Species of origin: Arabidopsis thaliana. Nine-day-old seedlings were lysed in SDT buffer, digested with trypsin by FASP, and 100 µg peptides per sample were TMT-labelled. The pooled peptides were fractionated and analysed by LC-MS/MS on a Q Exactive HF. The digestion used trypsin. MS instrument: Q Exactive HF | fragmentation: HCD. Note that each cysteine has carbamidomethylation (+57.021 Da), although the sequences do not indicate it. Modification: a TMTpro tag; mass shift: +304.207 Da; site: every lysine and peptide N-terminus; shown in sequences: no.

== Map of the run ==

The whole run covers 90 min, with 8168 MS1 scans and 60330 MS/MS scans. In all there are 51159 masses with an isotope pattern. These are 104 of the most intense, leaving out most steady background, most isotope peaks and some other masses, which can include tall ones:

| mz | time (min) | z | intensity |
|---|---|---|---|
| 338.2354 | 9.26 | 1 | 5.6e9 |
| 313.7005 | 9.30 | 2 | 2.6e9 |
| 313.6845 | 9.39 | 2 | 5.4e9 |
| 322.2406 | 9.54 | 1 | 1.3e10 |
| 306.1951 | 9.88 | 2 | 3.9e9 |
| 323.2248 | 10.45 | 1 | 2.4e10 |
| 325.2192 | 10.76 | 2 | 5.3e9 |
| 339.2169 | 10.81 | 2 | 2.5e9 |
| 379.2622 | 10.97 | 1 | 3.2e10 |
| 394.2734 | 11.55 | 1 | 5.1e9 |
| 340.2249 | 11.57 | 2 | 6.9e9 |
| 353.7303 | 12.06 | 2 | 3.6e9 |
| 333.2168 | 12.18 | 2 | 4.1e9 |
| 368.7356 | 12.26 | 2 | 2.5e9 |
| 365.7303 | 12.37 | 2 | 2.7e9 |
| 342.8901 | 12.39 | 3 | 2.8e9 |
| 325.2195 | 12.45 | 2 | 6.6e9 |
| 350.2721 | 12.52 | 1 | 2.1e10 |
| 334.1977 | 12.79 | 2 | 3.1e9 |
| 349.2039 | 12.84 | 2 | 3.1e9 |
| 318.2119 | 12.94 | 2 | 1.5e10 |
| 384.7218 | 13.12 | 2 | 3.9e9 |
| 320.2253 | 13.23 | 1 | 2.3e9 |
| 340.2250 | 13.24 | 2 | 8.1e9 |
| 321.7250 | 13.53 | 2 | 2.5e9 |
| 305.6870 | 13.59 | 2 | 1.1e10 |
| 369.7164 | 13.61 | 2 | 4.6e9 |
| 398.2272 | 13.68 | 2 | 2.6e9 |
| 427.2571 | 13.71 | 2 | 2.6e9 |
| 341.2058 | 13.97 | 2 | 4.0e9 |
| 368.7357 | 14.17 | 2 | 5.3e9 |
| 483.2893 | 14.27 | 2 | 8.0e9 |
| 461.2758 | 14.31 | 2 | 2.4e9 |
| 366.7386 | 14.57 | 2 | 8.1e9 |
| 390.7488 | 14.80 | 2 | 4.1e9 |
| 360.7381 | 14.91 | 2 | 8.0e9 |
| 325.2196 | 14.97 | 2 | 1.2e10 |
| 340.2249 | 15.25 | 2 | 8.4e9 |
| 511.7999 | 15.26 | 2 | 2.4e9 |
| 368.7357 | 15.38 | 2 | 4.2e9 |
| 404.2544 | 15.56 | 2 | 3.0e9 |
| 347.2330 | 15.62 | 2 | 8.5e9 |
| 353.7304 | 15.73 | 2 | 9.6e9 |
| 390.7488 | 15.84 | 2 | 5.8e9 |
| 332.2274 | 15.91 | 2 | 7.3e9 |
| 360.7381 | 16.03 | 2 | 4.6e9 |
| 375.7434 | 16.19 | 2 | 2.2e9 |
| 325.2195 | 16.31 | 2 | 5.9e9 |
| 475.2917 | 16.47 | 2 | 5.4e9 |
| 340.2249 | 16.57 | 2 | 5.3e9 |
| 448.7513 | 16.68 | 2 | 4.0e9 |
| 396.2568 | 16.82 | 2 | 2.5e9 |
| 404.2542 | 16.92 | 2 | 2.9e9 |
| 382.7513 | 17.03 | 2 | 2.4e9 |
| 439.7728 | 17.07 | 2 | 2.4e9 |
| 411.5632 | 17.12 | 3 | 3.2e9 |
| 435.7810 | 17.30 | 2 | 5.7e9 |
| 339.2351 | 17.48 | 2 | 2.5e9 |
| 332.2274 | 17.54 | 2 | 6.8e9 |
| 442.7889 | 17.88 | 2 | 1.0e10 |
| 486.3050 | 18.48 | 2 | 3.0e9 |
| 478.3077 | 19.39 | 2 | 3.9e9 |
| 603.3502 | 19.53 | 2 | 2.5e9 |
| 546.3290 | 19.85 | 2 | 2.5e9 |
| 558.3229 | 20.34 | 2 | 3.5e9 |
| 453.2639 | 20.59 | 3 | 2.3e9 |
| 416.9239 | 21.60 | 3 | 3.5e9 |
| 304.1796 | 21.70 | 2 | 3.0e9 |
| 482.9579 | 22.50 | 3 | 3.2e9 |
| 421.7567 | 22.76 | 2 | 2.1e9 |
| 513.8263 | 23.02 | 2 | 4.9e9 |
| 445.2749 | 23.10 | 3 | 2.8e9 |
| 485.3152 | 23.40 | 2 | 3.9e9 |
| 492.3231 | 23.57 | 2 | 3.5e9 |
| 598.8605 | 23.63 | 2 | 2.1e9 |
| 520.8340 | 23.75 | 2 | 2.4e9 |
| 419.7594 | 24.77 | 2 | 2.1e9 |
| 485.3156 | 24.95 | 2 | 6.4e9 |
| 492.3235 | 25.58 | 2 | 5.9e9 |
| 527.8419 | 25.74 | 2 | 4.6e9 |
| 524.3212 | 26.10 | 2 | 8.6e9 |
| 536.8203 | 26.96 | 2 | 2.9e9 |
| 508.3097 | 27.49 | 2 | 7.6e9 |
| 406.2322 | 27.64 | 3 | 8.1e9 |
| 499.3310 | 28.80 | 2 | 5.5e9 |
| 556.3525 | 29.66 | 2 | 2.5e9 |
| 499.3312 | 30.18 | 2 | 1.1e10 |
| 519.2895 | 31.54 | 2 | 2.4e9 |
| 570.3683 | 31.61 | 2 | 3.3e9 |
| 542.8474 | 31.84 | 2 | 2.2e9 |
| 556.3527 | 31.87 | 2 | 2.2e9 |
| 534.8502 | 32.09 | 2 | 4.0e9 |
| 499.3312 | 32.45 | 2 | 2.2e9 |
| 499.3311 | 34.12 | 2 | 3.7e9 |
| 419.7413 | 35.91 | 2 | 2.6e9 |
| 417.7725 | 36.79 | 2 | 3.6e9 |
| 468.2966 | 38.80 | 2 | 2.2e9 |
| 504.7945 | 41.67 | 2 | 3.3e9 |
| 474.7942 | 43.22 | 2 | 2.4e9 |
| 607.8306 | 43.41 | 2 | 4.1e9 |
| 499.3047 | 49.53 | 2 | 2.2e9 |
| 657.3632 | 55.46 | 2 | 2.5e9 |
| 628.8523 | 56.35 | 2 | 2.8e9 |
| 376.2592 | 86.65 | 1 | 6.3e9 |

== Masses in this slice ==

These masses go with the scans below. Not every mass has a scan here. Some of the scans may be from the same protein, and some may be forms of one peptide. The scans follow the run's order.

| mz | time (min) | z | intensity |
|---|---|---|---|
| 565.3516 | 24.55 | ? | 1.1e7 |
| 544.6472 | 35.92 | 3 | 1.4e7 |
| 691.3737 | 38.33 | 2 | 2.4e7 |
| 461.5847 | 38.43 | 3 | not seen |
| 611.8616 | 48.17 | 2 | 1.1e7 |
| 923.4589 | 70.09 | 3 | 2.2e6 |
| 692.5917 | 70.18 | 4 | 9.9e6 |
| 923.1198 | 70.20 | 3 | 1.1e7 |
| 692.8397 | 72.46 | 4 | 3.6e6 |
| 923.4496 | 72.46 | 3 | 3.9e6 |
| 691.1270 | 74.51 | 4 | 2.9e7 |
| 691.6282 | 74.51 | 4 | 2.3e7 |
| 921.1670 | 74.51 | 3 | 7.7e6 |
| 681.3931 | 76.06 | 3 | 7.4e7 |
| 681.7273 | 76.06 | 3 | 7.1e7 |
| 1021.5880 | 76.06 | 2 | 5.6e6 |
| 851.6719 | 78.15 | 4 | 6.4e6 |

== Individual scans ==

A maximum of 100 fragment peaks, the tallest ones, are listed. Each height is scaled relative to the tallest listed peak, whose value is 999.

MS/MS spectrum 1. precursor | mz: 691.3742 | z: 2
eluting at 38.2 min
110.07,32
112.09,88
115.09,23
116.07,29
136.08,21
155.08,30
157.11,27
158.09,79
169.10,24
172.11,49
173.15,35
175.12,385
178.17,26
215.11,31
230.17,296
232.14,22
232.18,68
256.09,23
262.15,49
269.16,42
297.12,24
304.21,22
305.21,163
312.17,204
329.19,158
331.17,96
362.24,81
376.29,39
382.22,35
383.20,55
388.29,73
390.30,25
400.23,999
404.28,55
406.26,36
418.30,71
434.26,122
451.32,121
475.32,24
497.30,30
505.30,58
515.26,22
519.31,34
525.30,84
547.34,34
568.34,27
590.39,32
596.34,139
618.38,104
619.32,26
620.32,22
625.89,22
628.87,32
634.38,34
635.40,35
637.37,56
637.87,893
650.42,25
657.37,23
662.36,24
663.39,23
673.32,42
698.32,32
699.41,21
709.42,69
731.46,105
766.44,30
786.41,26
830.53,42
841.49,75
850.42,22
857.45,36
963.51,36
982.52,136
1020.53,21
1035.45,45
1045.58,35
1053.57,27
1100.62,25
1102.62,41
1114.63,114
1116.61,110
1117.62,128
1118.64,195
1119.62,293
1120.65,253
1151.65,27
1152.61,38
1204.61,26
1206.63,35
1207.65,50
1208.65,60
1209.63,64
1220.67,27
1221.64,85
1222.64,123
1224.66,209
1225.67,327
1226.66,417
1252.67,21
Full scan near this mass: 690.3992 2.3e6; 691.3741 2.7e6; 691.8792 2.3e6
Best candidate: GYALGTDAPGR - 0.99
Fragment ions:
400.23,y4
175.12,y1
312.17,y3-NH3
305.21,whole tag
329.19,y3
596.34,b3
982.52,b7
112.09,immonium R-NH3
525.30,b2
362.24,b1
158.09,y1-NH3
709.42,b4
383.20,y4-NH3
673.32,y7
857.45,y9
382.22,y4-H2O
215.11,y2-NH3
766.44,b5
497.30,a2
568.34,a3
157.11,y1-H2O
786.41,y8
232.14,y2
515.26,y5
136.08,immonium Y

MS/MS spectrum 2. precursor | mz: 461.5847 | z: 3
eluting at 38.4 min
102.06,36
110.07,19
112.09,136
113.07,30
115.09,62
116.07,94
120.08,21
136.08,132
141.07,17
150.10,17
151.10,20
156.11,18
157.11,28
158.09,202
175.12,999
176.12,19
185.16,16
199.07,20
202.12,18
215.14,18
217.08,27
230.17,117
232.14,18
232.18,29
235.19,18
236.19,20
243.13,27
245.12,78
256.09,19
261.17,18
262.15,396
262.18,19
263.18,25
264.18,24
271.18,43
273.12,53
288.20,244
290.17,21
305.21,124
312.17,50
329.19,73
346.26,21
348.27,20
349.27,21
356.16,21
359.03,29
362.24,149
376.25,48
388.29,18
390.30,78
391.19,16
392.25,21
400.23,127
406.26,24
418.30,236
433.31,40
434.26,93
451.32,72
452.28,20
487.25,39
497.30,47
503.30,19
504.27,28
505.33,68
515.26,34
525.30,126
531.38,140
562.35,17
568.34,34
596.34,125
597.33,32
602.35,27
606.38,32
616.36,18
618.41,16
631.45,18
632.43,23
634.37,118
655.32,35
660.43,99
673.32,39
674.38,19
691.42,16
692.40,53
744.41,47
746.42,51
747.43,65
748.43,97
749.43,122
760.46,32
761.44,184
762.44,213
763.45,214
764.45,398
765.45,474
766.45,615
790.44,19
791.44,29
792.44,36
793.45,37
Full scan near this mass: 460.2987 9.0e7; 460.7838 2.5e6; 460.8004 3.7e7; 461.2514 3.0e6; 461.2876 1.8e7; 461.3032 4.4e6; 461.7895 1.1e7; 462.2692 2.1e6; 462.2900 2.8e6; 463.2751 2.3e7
Best candidate: GYALGTDAPGR picked at isotope +1 - 0.99
Fragment ions:
175.12,y1
158.09,y1-NH3
362.24,b1
112.09,immonium R-NH3
136.08,immonium Y
400.23,y4
525.30,b2
596.34,b3
305.21,whole tag
749.43,b5-H2O M+1
748.43,b5-H2O
329.19,y3
312.17,y3-NH3
497.30,a2
673.32,y7
655.32,y7-H2O
515.26,y5
568.34,a3
157.11,y1-H2O
232.14,y2

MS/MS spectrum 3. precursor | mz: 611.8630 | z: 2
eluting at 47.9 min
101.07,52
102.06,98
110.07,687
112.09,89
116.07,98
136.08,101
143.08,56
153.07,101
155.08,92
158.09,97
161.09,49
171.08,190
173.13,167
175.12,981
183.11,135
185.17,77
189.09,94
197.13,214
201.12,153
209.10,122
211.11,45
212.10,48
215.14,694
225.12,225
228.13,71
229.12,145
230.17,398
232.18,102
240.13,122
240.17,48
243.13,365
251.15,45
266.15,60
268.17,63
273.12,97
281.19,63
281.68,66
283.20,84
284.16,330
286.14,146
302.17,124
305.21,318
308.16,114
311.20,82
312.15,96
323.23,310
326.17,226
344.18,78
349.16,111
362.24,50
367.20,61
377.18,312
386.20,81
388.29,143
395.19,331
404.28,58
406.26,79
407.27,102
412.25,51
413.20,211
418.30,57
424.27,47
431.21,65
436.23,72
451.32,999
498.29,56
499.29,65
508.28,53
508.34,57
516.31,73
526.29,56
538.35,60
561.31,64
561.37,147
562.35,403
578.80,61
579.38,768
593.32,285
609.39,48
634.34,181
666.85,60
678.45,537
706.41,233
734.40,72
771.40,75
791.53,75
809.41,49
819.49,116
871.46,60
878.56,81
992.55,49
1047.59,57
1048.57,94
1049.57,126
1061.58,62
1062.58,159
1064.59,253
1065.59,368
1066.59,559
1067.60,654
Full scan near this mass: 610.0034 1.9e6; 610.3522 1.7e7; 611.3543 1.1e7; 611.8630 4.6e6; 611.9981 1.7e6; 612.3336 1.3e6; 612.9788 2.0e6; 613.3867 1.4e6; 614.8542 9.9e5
Best candidate: SSNILLDR picked at isotope +1 - 0.50
Fragment ions:
175.12,y1
305.21,whole tag
593.32,b3
706.41,b4
819.49,b5
158.09,y1-NH3
273.12,y2-NH3
112.09,immonium R-NH3
386.20,y3-NH3
516.31,y4

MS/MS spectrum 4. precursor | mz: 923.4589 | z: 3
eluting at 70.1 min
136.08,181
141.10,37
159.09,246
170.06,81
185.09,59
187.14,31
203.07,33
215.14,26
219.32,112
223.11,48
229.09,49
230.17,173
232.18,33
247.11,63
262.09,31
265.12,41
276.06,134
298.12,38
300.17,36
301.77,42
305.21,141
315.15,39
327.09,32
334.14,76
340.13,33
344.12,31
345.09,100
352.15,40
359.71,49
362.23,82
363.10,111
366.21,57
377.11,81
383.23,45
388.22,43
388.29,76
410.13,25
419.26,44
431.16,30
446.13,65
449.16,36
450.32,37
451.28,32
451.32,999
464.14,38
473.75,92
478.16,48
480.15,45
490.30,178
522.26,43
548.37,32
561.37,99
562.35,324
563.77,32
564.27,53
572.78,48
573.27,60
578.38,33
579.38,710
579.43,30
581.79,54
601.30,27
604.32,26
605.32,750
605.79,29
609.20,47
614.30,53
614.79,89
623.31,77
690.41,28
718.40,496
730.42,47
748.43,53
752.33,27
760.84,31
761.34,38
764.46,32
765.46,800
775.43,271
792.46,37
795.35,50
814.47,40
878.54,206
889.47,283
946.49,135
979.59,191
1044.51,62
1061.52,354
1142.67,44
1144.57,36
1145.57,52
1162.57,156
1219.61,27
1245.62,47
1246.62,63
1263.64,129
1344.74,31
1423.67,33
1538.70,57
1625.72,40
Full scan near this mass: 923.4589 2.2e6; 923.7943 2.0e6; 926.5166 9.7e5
Best candidate: GGADLGNGDTTCDSYTLWQK picked at isotope +1 - 0.99
Fragment ions:
451.32,y1
765.46,y3
605.32,b4
579.38,y2
718.40,b5
1061.52,b9
562.35,y2-NH3
889.47,b7
775.43,b6
159.09,immonium W
878.54,y4
979.59,y5
136.08,immonium Y
490.30,b3
1162.57,b10
305.21,whole tag
946.49,b8
276.06,int CD
363.10,int CDS
345.09,int CDS-H2O
561.37,y2-H2O
362.23,b1
377.11,int TCD
334.14,int SYT-H2O
247.11,int YT-H2O
748.43,y3-NH3
229.09,int GNG
478.16,int DTTC
383.23,y3++
419.26,b2
265.12,int YT
352.15,int SYT
315.15,int WQ
464.14,int TCDS
300.17,int LW
203.07,int DS
262.09,int TC
187.14,int TL-CO
344.12,int GNGD
690.41,a5
215.14,int TL

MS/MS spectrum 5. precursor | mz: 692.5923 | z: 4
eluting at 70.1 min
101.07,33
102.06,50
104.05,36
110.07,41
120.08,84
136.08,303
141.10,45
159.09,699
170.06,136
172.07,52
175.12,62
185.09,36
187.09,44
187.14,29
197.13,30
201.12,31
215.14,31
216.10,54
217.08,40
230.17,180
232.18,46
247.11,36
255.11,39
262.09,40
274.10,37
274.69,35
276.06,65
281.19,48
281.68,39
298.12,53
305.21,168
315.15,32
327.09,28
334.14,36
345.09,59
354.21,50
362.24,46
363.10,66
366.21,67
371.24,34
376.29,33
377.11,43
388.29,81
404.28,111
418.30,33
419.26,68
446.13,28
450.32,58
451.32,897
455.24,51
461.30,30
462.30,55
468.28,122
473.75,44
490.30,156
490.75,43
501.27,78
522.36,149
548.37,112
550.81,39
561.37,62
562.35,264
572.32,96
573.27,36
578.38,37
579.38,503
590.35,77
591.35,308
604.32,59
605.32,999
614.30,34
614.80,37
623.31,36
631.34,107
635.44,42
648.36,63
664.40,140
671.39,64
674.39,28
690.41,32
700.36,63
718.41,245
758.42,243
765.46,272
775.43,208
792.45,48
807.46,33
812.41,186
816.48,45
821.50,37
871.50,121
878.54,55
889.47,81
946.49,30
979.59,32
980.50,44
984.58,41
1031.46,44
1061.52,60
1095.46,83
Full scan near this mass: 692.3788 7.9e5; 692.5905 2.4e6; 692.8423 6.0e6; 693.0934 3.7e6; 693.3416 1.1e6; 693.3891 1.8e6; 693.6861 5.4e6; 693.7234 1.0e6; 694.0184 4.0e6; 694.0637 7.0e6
Best candidate: GGADLGNGDTTCDSYTLWQK - 0.99
Fragment ions:
605.32,b4
451.32,y1
159.09,immonium W
579.38,y2
136.08,immonium Y
765.46,y3
562.35,y2-NH3
718.41,b5
775.43,b6
305.21,whole tag
490.30,b3
889.47,b7
419.26,b2
363.10,int CDS
276.06,int CD
561.37,y2-H2O
1061.52,b9
345.09,int CDS-H2O
878.54,y4
462.30,a3
172.07,int GN
362.24,b1
377.11,int TCD
262.09,int TC
217.08,int DT
281.68,y2-NH3++
274.10,int GDT
101.07,immonium Q
690.41,a5
979.59,y5
315.15,int WQ
215.14,int TL
946.49,b8
197.13,int TL-H2O
187.14,int TL-CO

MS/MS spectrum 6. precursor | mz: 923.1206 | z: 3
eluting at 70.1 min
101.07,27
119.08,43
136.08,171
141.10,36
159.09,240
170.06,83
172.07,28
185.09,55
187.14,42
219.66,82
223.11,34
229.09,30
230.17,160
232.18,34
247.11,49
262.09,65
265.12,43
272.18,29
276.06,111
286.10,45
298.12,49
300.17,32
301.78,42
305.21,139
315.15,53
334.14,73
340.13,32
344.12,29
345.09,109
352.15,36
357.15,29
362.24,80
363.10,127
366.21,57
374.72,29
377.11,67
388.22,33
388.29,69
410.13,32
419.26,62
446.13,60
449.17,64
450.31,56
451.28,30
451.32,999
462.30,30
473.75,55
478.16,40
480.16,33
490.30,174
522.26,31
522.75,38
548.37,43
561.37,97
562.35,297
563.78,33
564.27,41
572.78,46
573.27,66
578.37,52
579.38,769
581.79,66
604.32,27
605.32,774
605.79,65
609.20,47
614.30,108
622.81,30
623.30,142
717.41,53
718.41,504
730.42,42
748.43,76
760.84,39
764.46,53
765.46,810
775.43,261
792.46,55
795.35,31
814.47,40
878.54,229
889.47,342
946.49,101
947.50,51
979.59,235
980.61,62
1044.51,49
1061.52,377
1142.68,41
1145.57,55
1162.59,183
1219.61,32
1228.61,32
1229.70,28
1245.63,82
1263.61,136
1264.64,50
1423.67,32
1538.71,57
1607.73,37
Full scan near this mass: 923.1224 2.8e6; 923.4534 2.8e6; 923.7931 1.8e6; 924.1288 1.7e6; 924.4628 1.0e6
Same neutral mass as scan 5, at another charge and at about the same time. Shared peaks include that scan's b7, b8, b9, y1, y2, y3, y4 and y5.
Best candidate: GGADLGNGDTTCDSYTLWQK - 0.99
Fragment ions:
451.32,y1
765.46,y3
605.32,b4
579.38,y2
718.41,b5
1061.52,b9
889.47,b7
562.35,y2-NH3
775.43,b6
159.09,immonium W
979.59,y5
878.54,y4
490.30,b3
136.08,immonium Y
305.21,whole tag
1263.61,b11
363.10,int CDS
276.06,int CD
345.09,int CDS-H2O
946.49,b8
561.37,y2-H2O
362.24,b1
748.43,y3-NH3
334.14,int SYT-H2O
377.11,int TCD
262.09,int TC
419.26,b2
315.15,int WQ
247.11,int YT-H2O
265.12,int YT
478.16,int DTTC
352.15,int SYT
300.17,int LW
229.09,int GNG
462.30,a3
344.12,int GNGD
374.72,y3-NH3++
272.18,int LW-CO
172.07,int GN
101.07,immonium Q

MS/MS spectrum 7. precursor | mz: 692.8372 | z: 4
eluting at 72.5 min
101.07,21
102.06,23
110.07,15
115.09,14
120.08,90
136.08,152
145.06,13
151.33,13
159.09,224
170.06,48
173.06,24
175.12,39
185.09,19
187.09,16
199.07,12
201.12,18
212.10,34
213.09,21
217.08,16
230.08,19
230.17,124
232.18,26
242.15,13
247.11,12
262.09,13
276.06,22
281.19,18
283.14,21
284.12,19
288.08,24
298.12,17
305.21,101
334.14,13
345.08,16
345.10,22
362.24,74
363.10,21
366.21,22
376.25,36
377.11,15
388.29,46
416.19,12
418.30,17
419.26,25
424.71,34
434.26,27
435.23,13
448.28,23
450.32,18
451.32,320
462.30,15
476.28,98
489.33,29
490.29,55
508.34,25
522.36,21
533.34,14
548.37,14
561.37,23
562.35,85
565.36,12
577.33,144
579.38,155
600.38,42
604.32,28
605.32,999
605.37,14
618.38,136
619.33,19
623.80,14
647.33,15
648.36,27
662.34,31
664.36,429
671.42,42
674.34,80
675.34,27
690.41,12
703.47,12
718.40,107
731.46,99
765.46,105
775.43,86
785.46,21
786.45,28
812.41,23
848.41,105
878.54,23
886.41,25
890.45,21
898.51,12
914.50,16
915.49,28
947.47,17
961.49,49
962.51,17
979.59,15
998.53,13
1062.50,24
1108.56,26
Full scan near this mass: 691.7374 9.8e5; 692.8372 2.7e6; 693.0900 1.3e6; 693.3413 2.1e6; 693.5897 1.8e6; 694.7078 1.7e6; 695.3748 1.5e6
Compared with scan 5, the neutral mass is about 0.98 Da heavier. The peaks in common include that scan's b4, b5, b6, y1, y2, y3, y4 and y5. Moved by the same mass: scan 5's b7 to 890.45, b8 to 947.47, b9 to 1062.50.
Best candidate: GGADLGN(deam)GDTTCDSYTLWQK - 0.99
Fragment ions:
605.32,b4
451.32,y1
159.09,immonium W
579.38,y2
136.08,immonium Y
577.33,a4
718.40,b5
765.46,y3
305.21,whole tag
775.43,b6
562.35,y2-NH3
362.24,b1
490.29,b3
419.26,b2
288.08,int N(deam)GD
1062.50,b9
173.06,int GN(deam)
561.37,y2-H2O
878.54,y4
276.06,int CD
345.10,int GN(deam)GD
101.07,immonium Q
363.10,int CDS
890.45,b7
230.08,int GN(deam)G
947.47,b8
345.08,int CDS-H2O
217.08,int DT
979.59,y5
377.11,int TCD
462.30,a3
145.06,int GN(deam)-CO
262.09,int TC
690.41,a5
199.07,int DT-H2O

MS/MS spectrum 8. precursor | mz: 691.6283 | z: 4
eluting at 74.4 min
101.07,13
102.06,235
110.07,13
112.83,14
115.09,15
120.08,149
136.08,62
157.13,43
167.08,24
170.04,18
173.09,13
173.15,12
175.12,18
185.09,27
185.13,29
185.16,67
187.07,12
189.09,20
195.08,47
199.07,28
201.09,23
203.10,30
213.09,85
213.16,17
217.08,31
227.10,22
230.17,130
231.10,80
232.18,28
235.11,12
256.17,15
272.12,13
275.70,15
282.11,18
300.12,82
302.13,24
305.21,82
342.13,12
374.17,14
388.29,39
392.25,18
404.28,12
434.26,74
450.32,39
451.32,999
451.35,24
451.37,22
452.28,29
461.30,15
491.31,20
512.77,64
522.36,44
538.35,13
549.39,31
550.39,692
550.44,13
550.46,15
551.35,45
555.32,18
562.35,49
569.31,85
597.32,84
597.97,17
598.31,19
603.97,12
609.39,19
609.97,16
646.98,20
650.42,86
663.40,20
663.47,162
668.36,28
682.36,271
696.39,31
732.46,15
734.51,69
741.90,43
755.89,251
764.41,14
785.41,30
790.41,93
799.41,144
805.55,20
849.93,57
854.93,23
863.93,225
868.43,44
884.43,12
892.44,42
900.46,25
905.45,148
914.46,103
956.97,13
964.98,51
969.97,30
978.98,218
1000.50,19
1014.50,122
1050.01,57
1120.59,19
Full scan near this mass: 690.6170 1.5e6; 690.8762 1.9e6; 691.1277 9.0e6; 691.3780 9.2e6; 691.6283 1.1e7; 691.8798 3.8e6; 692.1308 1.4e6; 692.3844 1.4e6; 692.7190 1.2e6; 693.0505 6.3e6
Best candidate: EYVGDRLPEFSETEAALVK picked at isotope +2 - 0.99
Fragment ions:
451.32,y1
550.39,y2
682.36,b9++
755.89,b10++
102.06,immonium E
863.93,b12++
978.98,b14++
663.47,y3
120.08,immonium F
905.45,b13-H2O++
799.41,b11++
1014.50,b15++
914.46,b13++
790.41,b11-H2O++
569.31,b7++
213.09,int ET-H2O
597.32,b2
305.21,whole tag
231.10,int ET
434.26,b1
734.51,y4
185.16,int LV-CO
512.77,b6++
136.08,immonium Y
1050.01,b16++
868.43,b5
157.13,int AL-CO
696.39,b3
217.08,int SE
203.10,int ET-CO
969.97,b14-H2O++
185.13,int AL
199.07,int SE-H2O
302.13,int TEA
854.93,b12-H2O++
201.09,int EA
227.10,int PE
189.09,int SE-CO
805.55,y5
1120.59,b7-NH3
213.16,int LV
256.17,int AAL
275.70,y2++
764.41,y11++
374.17,int PEF
173.09,int EA-CO
272.12,int VGD
235.11,int FS

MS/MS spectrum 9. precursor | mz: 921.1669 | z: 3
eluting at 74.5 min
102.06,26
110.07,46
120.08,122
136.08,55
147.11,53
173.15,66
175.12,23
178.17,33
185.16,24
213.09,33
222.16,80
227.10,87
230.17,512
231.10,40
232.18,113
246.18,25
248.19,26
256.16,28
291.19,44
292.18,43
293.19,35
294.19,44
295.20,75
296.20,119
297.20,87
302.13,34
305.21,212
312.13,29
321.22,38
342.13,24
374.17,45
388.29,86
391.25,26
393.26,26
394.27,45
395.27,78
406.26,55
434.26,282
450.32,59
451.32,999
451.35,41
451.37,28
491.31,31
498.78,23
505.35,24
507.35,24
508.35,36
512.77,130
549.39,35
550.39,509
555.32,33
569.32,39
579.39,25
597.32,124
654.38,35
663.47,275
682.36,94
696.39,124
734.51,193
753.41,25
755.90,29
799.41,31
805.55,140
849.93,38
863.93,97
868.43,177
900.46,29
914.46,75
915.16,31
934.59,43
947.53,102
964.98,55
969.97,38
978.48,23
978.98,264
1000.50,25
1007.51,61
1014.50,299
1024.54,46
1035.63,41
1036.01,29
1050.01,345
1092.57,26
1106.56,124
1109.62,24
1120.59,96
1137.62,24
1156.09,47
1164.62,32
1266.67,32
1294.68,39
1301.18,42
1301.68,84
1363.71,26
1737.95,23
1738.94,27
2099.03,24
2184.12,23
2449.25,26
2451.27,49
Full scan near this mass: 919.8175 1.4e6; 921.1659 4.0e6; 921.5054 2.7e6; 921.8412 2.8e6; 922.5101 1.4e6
Best candidate: EYVGDRLPEFSETEAALVK - 0.99
Fragment ions:
451.32,y1
550.39,y2
1050.01,b16++
1014.50,b15++
434.26,b1
663.47,y3
978.98,b14++
305.21,whole tag
734.51,y4
868.43,b5
805.55,y5
512.77,b6++
696.39,b3
1106.56,b17++
597.32,b2
120.08,immonium F
947.53,y14++
863.93,b12++
1120.59,b7-NH3
682.36,b9++
227.10,int PE
914.46,b13++
1007.51,b6-NH3
406.26,a1
136.08,immonium Y
1156.09,b18++
1024.54,b6
374.17,int PEF
934.59,y6
1035.63,y7
231.10,int ET
969.97,b14-H2O++
302.13,int TEA
213.09,int ET-H2O
1164.62,y18++
915.16,p-H2O+++
799.41,b11++
755.90,b10++
256.16,int AAL
1738.94,y13 M+1
1363.71,b9
102.06,immonium E
753.41,b4
1109.62,a7
1137.62,b7
2099.03,b16
1737.95,y13

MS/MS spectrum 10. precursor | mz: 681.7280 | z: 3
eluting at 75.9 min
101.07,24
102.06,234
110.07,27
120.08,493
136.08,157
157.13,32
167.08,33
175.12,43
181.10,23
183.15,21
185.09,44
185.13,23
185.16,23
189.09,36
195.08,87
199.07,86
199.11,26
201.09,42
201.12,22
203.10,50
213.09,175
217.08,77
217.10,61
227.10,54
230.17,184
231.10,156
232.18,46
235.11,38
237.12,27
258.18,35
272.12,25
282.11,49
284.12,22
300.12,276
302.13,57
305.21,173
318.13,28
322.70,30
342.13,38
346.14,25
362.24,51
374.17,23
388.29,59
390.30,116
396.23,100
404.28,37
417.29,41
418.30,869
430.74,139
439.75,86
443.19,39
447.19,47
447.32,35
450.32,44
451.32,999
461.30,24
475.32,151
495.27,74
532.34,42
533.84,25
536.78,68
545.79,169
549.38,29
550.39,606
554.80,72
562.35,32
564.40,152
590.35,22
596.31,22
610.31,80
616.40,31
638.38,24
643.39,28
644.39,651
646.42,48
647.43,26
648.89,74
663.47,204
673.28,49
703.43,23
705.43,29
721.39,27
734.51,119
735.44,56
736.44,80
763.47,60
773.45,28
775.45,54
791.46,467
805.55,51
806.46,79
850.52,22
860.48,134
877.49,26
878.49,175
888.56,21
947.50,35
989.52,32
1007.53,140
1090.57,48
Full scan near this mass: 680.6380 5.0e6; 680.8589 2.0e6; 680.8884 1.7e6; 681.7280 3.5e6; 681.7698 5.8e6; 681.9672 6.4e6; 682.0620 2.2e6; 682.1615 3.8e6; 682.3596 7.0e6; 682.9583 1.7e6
Best candidate: LPEFSETEAALVK picked at isotope +1 - 0.99
Fragment ions:
451.32,y1
418.30,b1
644.39,b3
550.39,y2
120.08,immonium F
791.46,b4
300.12,int SET-H2O
102.06,immonium E
663.47,y3
213.09,int ET-H2O
878.49,b5
305.21,whole tag
231.10,int ET
1007.53,b6
860.48,b5-H2O
734.51,y4
390.30,a1
199.07,int SE-H2O
217.08,int SE
217.10,int FS-H2O
763.47,a4
302.13,int TEA
227.10,int PE
805.55,y5
203.10,int ET-CO
1090.57,b7-H2O
201.09,int EA
235.11,int FS
189.09,int SE-CO
989.52,b6-H2O
157.13,int AL-CO
616.40,a3
318.13,int SET
773.45,b4-H2O
199.11,int PE-CO
272.12,int EAA
185.13,int AL
374.17,int PEF
284.12,int TEA-H2O

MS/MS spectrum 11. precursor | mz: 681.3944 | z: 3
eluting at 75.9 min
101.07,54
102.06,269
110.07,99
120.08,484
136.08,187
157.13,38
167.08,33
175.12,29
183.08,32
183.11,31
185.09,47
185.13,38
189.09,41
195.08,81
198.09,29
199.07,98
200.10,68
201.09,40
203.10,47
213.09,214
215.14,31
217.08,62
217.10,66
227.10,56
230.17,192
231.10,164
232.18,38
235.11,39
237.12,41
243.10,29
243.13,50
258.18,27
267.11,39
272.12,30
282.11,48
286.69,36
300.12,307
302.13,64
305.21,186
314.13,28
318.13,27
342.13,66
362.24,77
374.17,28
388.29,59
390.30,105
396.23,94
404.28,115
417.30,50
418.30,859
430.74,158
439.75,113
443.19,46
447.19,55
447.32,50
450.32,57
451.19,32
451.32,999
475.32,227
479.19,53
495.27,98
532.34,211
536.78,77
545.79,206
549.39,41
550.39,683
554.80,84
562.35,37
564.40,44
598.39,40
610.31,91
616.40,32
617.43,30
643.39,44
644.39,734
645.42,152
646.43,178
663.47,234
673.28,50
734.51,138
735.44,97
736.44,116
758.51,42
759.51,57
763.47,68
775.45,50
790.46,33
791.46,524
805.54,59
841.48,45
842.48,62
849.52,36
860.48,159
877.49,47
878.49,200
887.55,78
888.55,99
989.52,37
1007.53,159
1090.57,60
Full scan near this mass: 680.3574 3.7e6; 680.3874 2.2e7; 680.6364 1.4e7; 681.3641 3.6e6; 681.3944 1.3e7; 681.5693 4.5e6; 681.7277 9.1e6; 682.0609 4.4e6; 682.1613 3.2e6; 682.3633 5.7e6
Relative to scan 9, this peptide measures about 719.32 Da lighter. The peaks in common include scan 9's y1, y2, y3, y4 and y5. Shifted by that mass: scan 9's b7 to 418.30 (b1 here), b9 to 644.39 (b3 here).
Best candidate: LPEFSETEAALVK - 0.99
Fragment ions:
451.32,y1
418.30,b1
644.39,b3
550.39,y2
791.46,b4
120.08,immonium F
300.12,int SET-H2O
102.06,immonium E
663.47,y3
213.09,int ET-H2O
878.49,b5
305.21,whole tag
231.10,int ET
860.48,b5-H2O
1007.53,b6
734.51,y4
390.30,a1
199.07,int SE-H2O
763.47,a4
217.10,int FS-H2O
302.13,int TEA
217.08,int SE
1090.57,b7-H2O
805.54,y5
227.10,int PE
203.10,int ET-CO
189.09,int SE-CO
201.09,int EA
235.11,int FS
185.13,int AL
157.13,int AL-CO
989.52,b6-H2O
183.08,int EA-H2O
616.40,a3
272.12,int EAA
374.17,int PEF
318.13,int SET
Apparently also in the isolation window: VQLLEIAQVPDEHVNEFK, 4+, precursor 679.88. Ions: b2 532.34, y2 598.39, b3 645.42, b4 758.51, y4 841.48, b5 887.55

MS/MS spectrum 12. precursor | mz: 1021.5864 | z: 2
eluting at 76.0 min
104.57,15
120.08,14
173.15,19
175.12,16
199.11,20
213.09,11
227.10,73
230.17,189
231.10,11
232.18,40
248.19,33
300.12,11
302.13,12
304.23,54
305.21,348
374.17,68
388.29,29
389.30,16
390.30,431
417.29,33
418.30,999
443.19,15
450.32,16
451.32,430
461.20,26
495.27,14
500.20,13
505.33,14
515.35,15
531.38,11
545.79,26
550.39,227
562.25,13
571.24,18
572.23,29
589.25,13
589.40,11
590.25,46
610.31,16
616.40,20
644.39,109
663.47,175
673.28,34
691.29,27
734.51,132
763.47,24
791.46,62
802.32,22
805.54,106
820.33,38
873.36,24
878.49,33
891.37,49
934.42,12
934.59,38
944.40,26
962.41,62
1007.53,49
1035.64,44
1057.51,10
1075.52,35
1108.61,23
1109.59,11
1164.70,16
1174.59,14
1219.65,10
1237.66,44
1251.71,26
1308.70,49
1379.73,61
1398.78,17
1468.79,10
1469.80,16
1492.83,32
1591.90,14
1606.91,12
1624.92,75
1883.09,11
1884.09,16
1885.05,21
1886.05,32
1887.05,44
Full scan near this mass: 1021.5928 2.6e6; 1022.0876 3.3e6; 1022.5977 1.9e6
The same neutral mass as scan 11, at another charge and at about the same time. The peaks in common include scan 11's b4, b5, b6, y1, y2, y3, y4 and y5.
Best candidate: LPEFSETEAALVK - 0.99
Fragment ions:
418.30,b1
390.30,a1
451.32,y1
305.21,whole tag
550.39,y2
663.47,y3
734.51,y4
644.39,b3
805.54,y5
227.10,int PE
374.17,int PEF
791.46,b4
1007.53,b6
590.25,int PEFSE
1035.64,y7
934.59,y6
878.49,b5
691.29,int PEFSET
461.20,int PEFS
1251.71,y9
763.47,a4
199.11,int PE-CO
616.40,a3
1398.78,y10
515.35,b2
120.08,immonium F
302.13,int TEA
231.10,int ET
213.09,int ET-H2O

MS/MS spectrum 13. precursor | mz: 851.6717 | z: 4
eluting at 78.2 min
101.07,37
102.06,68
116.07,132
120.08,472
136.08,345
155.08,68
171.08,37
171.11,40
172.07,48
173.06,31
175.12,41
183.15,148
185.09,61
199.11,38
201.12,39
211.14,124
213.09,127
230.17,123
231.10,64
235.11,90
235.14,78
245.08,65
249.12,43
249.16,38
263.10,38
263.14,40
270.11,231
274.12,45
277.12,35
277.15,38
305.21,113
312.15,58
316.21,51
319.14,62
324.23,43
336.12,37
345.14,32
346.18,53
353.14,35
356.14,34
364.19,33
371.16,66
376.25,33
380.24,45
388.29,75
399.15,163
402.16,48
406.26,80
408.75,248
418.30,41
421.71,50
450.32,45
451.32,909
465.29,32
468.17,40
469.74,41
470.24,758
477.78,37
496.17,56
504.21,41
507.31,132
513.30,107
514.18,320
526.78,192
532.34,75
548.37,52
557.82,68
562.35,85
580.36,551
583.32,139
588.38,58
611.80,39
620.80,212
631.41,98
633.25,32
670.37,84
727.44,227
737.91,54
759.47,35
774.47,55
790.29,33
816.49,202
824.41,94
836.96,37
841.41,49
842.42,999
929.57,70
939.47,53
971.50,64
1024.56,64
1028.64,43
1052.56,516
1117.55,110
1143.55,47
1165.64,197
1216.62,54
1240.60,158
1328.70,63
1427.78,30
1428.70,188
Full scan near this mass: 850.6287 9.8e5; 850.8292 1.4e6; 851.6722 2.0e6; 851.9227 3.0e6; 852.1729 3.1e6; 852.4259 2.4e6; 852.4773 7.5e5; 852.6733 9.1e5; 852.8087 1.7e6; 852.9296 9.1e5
Best candidate: TTYGDPLIYVTENGFSTPGDEDFEK - 0.99
Fragment ions:
842.42,b5
451.32,y1
580.36,y2
1052.56,b7
120.08,immonium F
136.08,immonium Y
514.18,int PGDED
270.11,int GDP
620.80,y8++
1165.64,b8
399.15,int PGDE
1240.60,y8
183.15,int PL-CO
507.31,b2
213.09,int DP
211.14,int PL
305.21,whole tag
824.41,b5-H2O
235.11,int FS
562.35,y2-H2O
670.37,b3
406.26,b1
235.14,int YV-CO
155.08,int PG
102.06,immonium E
371.16,int TPGD
245.08,int DE
231.10,int TE
971.50,y5
1024.56,a7
1328.70,b9
319.14,int NGF
185.09,int DP-CO
939.47,b6
346.18,int YVT-H2O
402.16,int TENG
172.07,int NG
1143.55,y7
249.12,int FE-CO
324.23,int PLI
171.11,int TP-CO
263.14,int YV
611.80,y8-H2O++
201.12,int VT
199.11,int TP
277.15,int IY
249.16,int IY-CO
263.10,int DF
336.12,int YGD
277.12,int FE
364.19,int YVT
345.14,int TEN
173.06,int GD
1427.78,b10
Apparently also in the isolation window: AVGVQGLVVPDVPLEETEMLR, 3+, precursor 852.47. Ions: y1 175.12, b3 532.34, b4 631.41, b5 759.47, b6 816.49, b7 929.57, b8 1028.64, y9 1117.55, y10 1216.62, y12 1428.70

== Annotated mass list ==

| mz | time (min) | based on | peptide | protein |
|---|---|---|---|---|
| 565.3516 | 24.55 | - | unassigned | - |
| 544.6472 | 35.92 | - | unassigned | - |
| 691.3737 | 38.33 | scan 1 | GYALGTDAPGR | TGG1 (or a close relative) |
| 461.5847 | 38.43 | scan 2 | GYALGTDAPGR picked at isotope +1 | TGG1 (or a close relative) |
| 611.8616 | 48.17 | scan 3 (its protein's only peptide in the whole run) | SSNILLDR picked at isotope +1 (uncertain) | At1g01540, if the peptide is right (rests on one peptide) |
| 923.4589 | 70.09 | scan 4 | GGADLGNGDTTCDSYTLWQK picked at isotope +1 | TGG1 |
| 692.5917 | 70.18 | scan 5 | GGADLGNGDTTCDSYTLWQK | TGG1 |
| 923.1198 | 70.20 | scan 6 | GGADLGNGDTTCDSYTLWQK | TGG1 |
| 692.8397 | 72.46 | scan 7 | GGADLGN(deam)GDTTCDSYTLWQK | TGG1 |
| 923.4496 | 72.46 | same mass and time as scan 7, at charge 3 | GGADLGN(deam)GDTTCDSYTLWQK | TGG1 |
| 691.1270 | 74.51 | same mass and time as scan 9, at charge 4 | EYVGDRLPEFSETEAALVK | TGG1 |
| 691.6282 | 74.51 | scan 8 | EYVGDRLPEFSETEAALVK picked at isotope +2 | TGG1 |
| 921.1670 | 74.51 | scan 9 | EYVGDRLPEFSETEAALVK | TGG1 |
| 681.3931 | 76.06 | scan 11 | LPEFSETEAALVK | TGG1 |
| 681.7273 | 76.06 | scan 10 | LPEFSETEAALVK picked at isotope +1 | TGG1 |
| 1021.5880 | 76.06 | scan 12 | LPEFSETEAALVK | TGG1 |
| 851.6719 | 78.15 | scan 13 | TTYGDPLIYVTENGFSTPGDEDFEK | TGG1 |

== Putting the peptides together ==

- Scans 1, 2, 4, 5, 6, 7, 8, 9, 10, 11, 12 and 13: 5 peptides of Myrosinase 1 (TGG1, P37702). These scans cover residues 80-99, 213-223, 319-337 and 409-433 of its 541 residues. 1 of the peptides could also come from a close relative.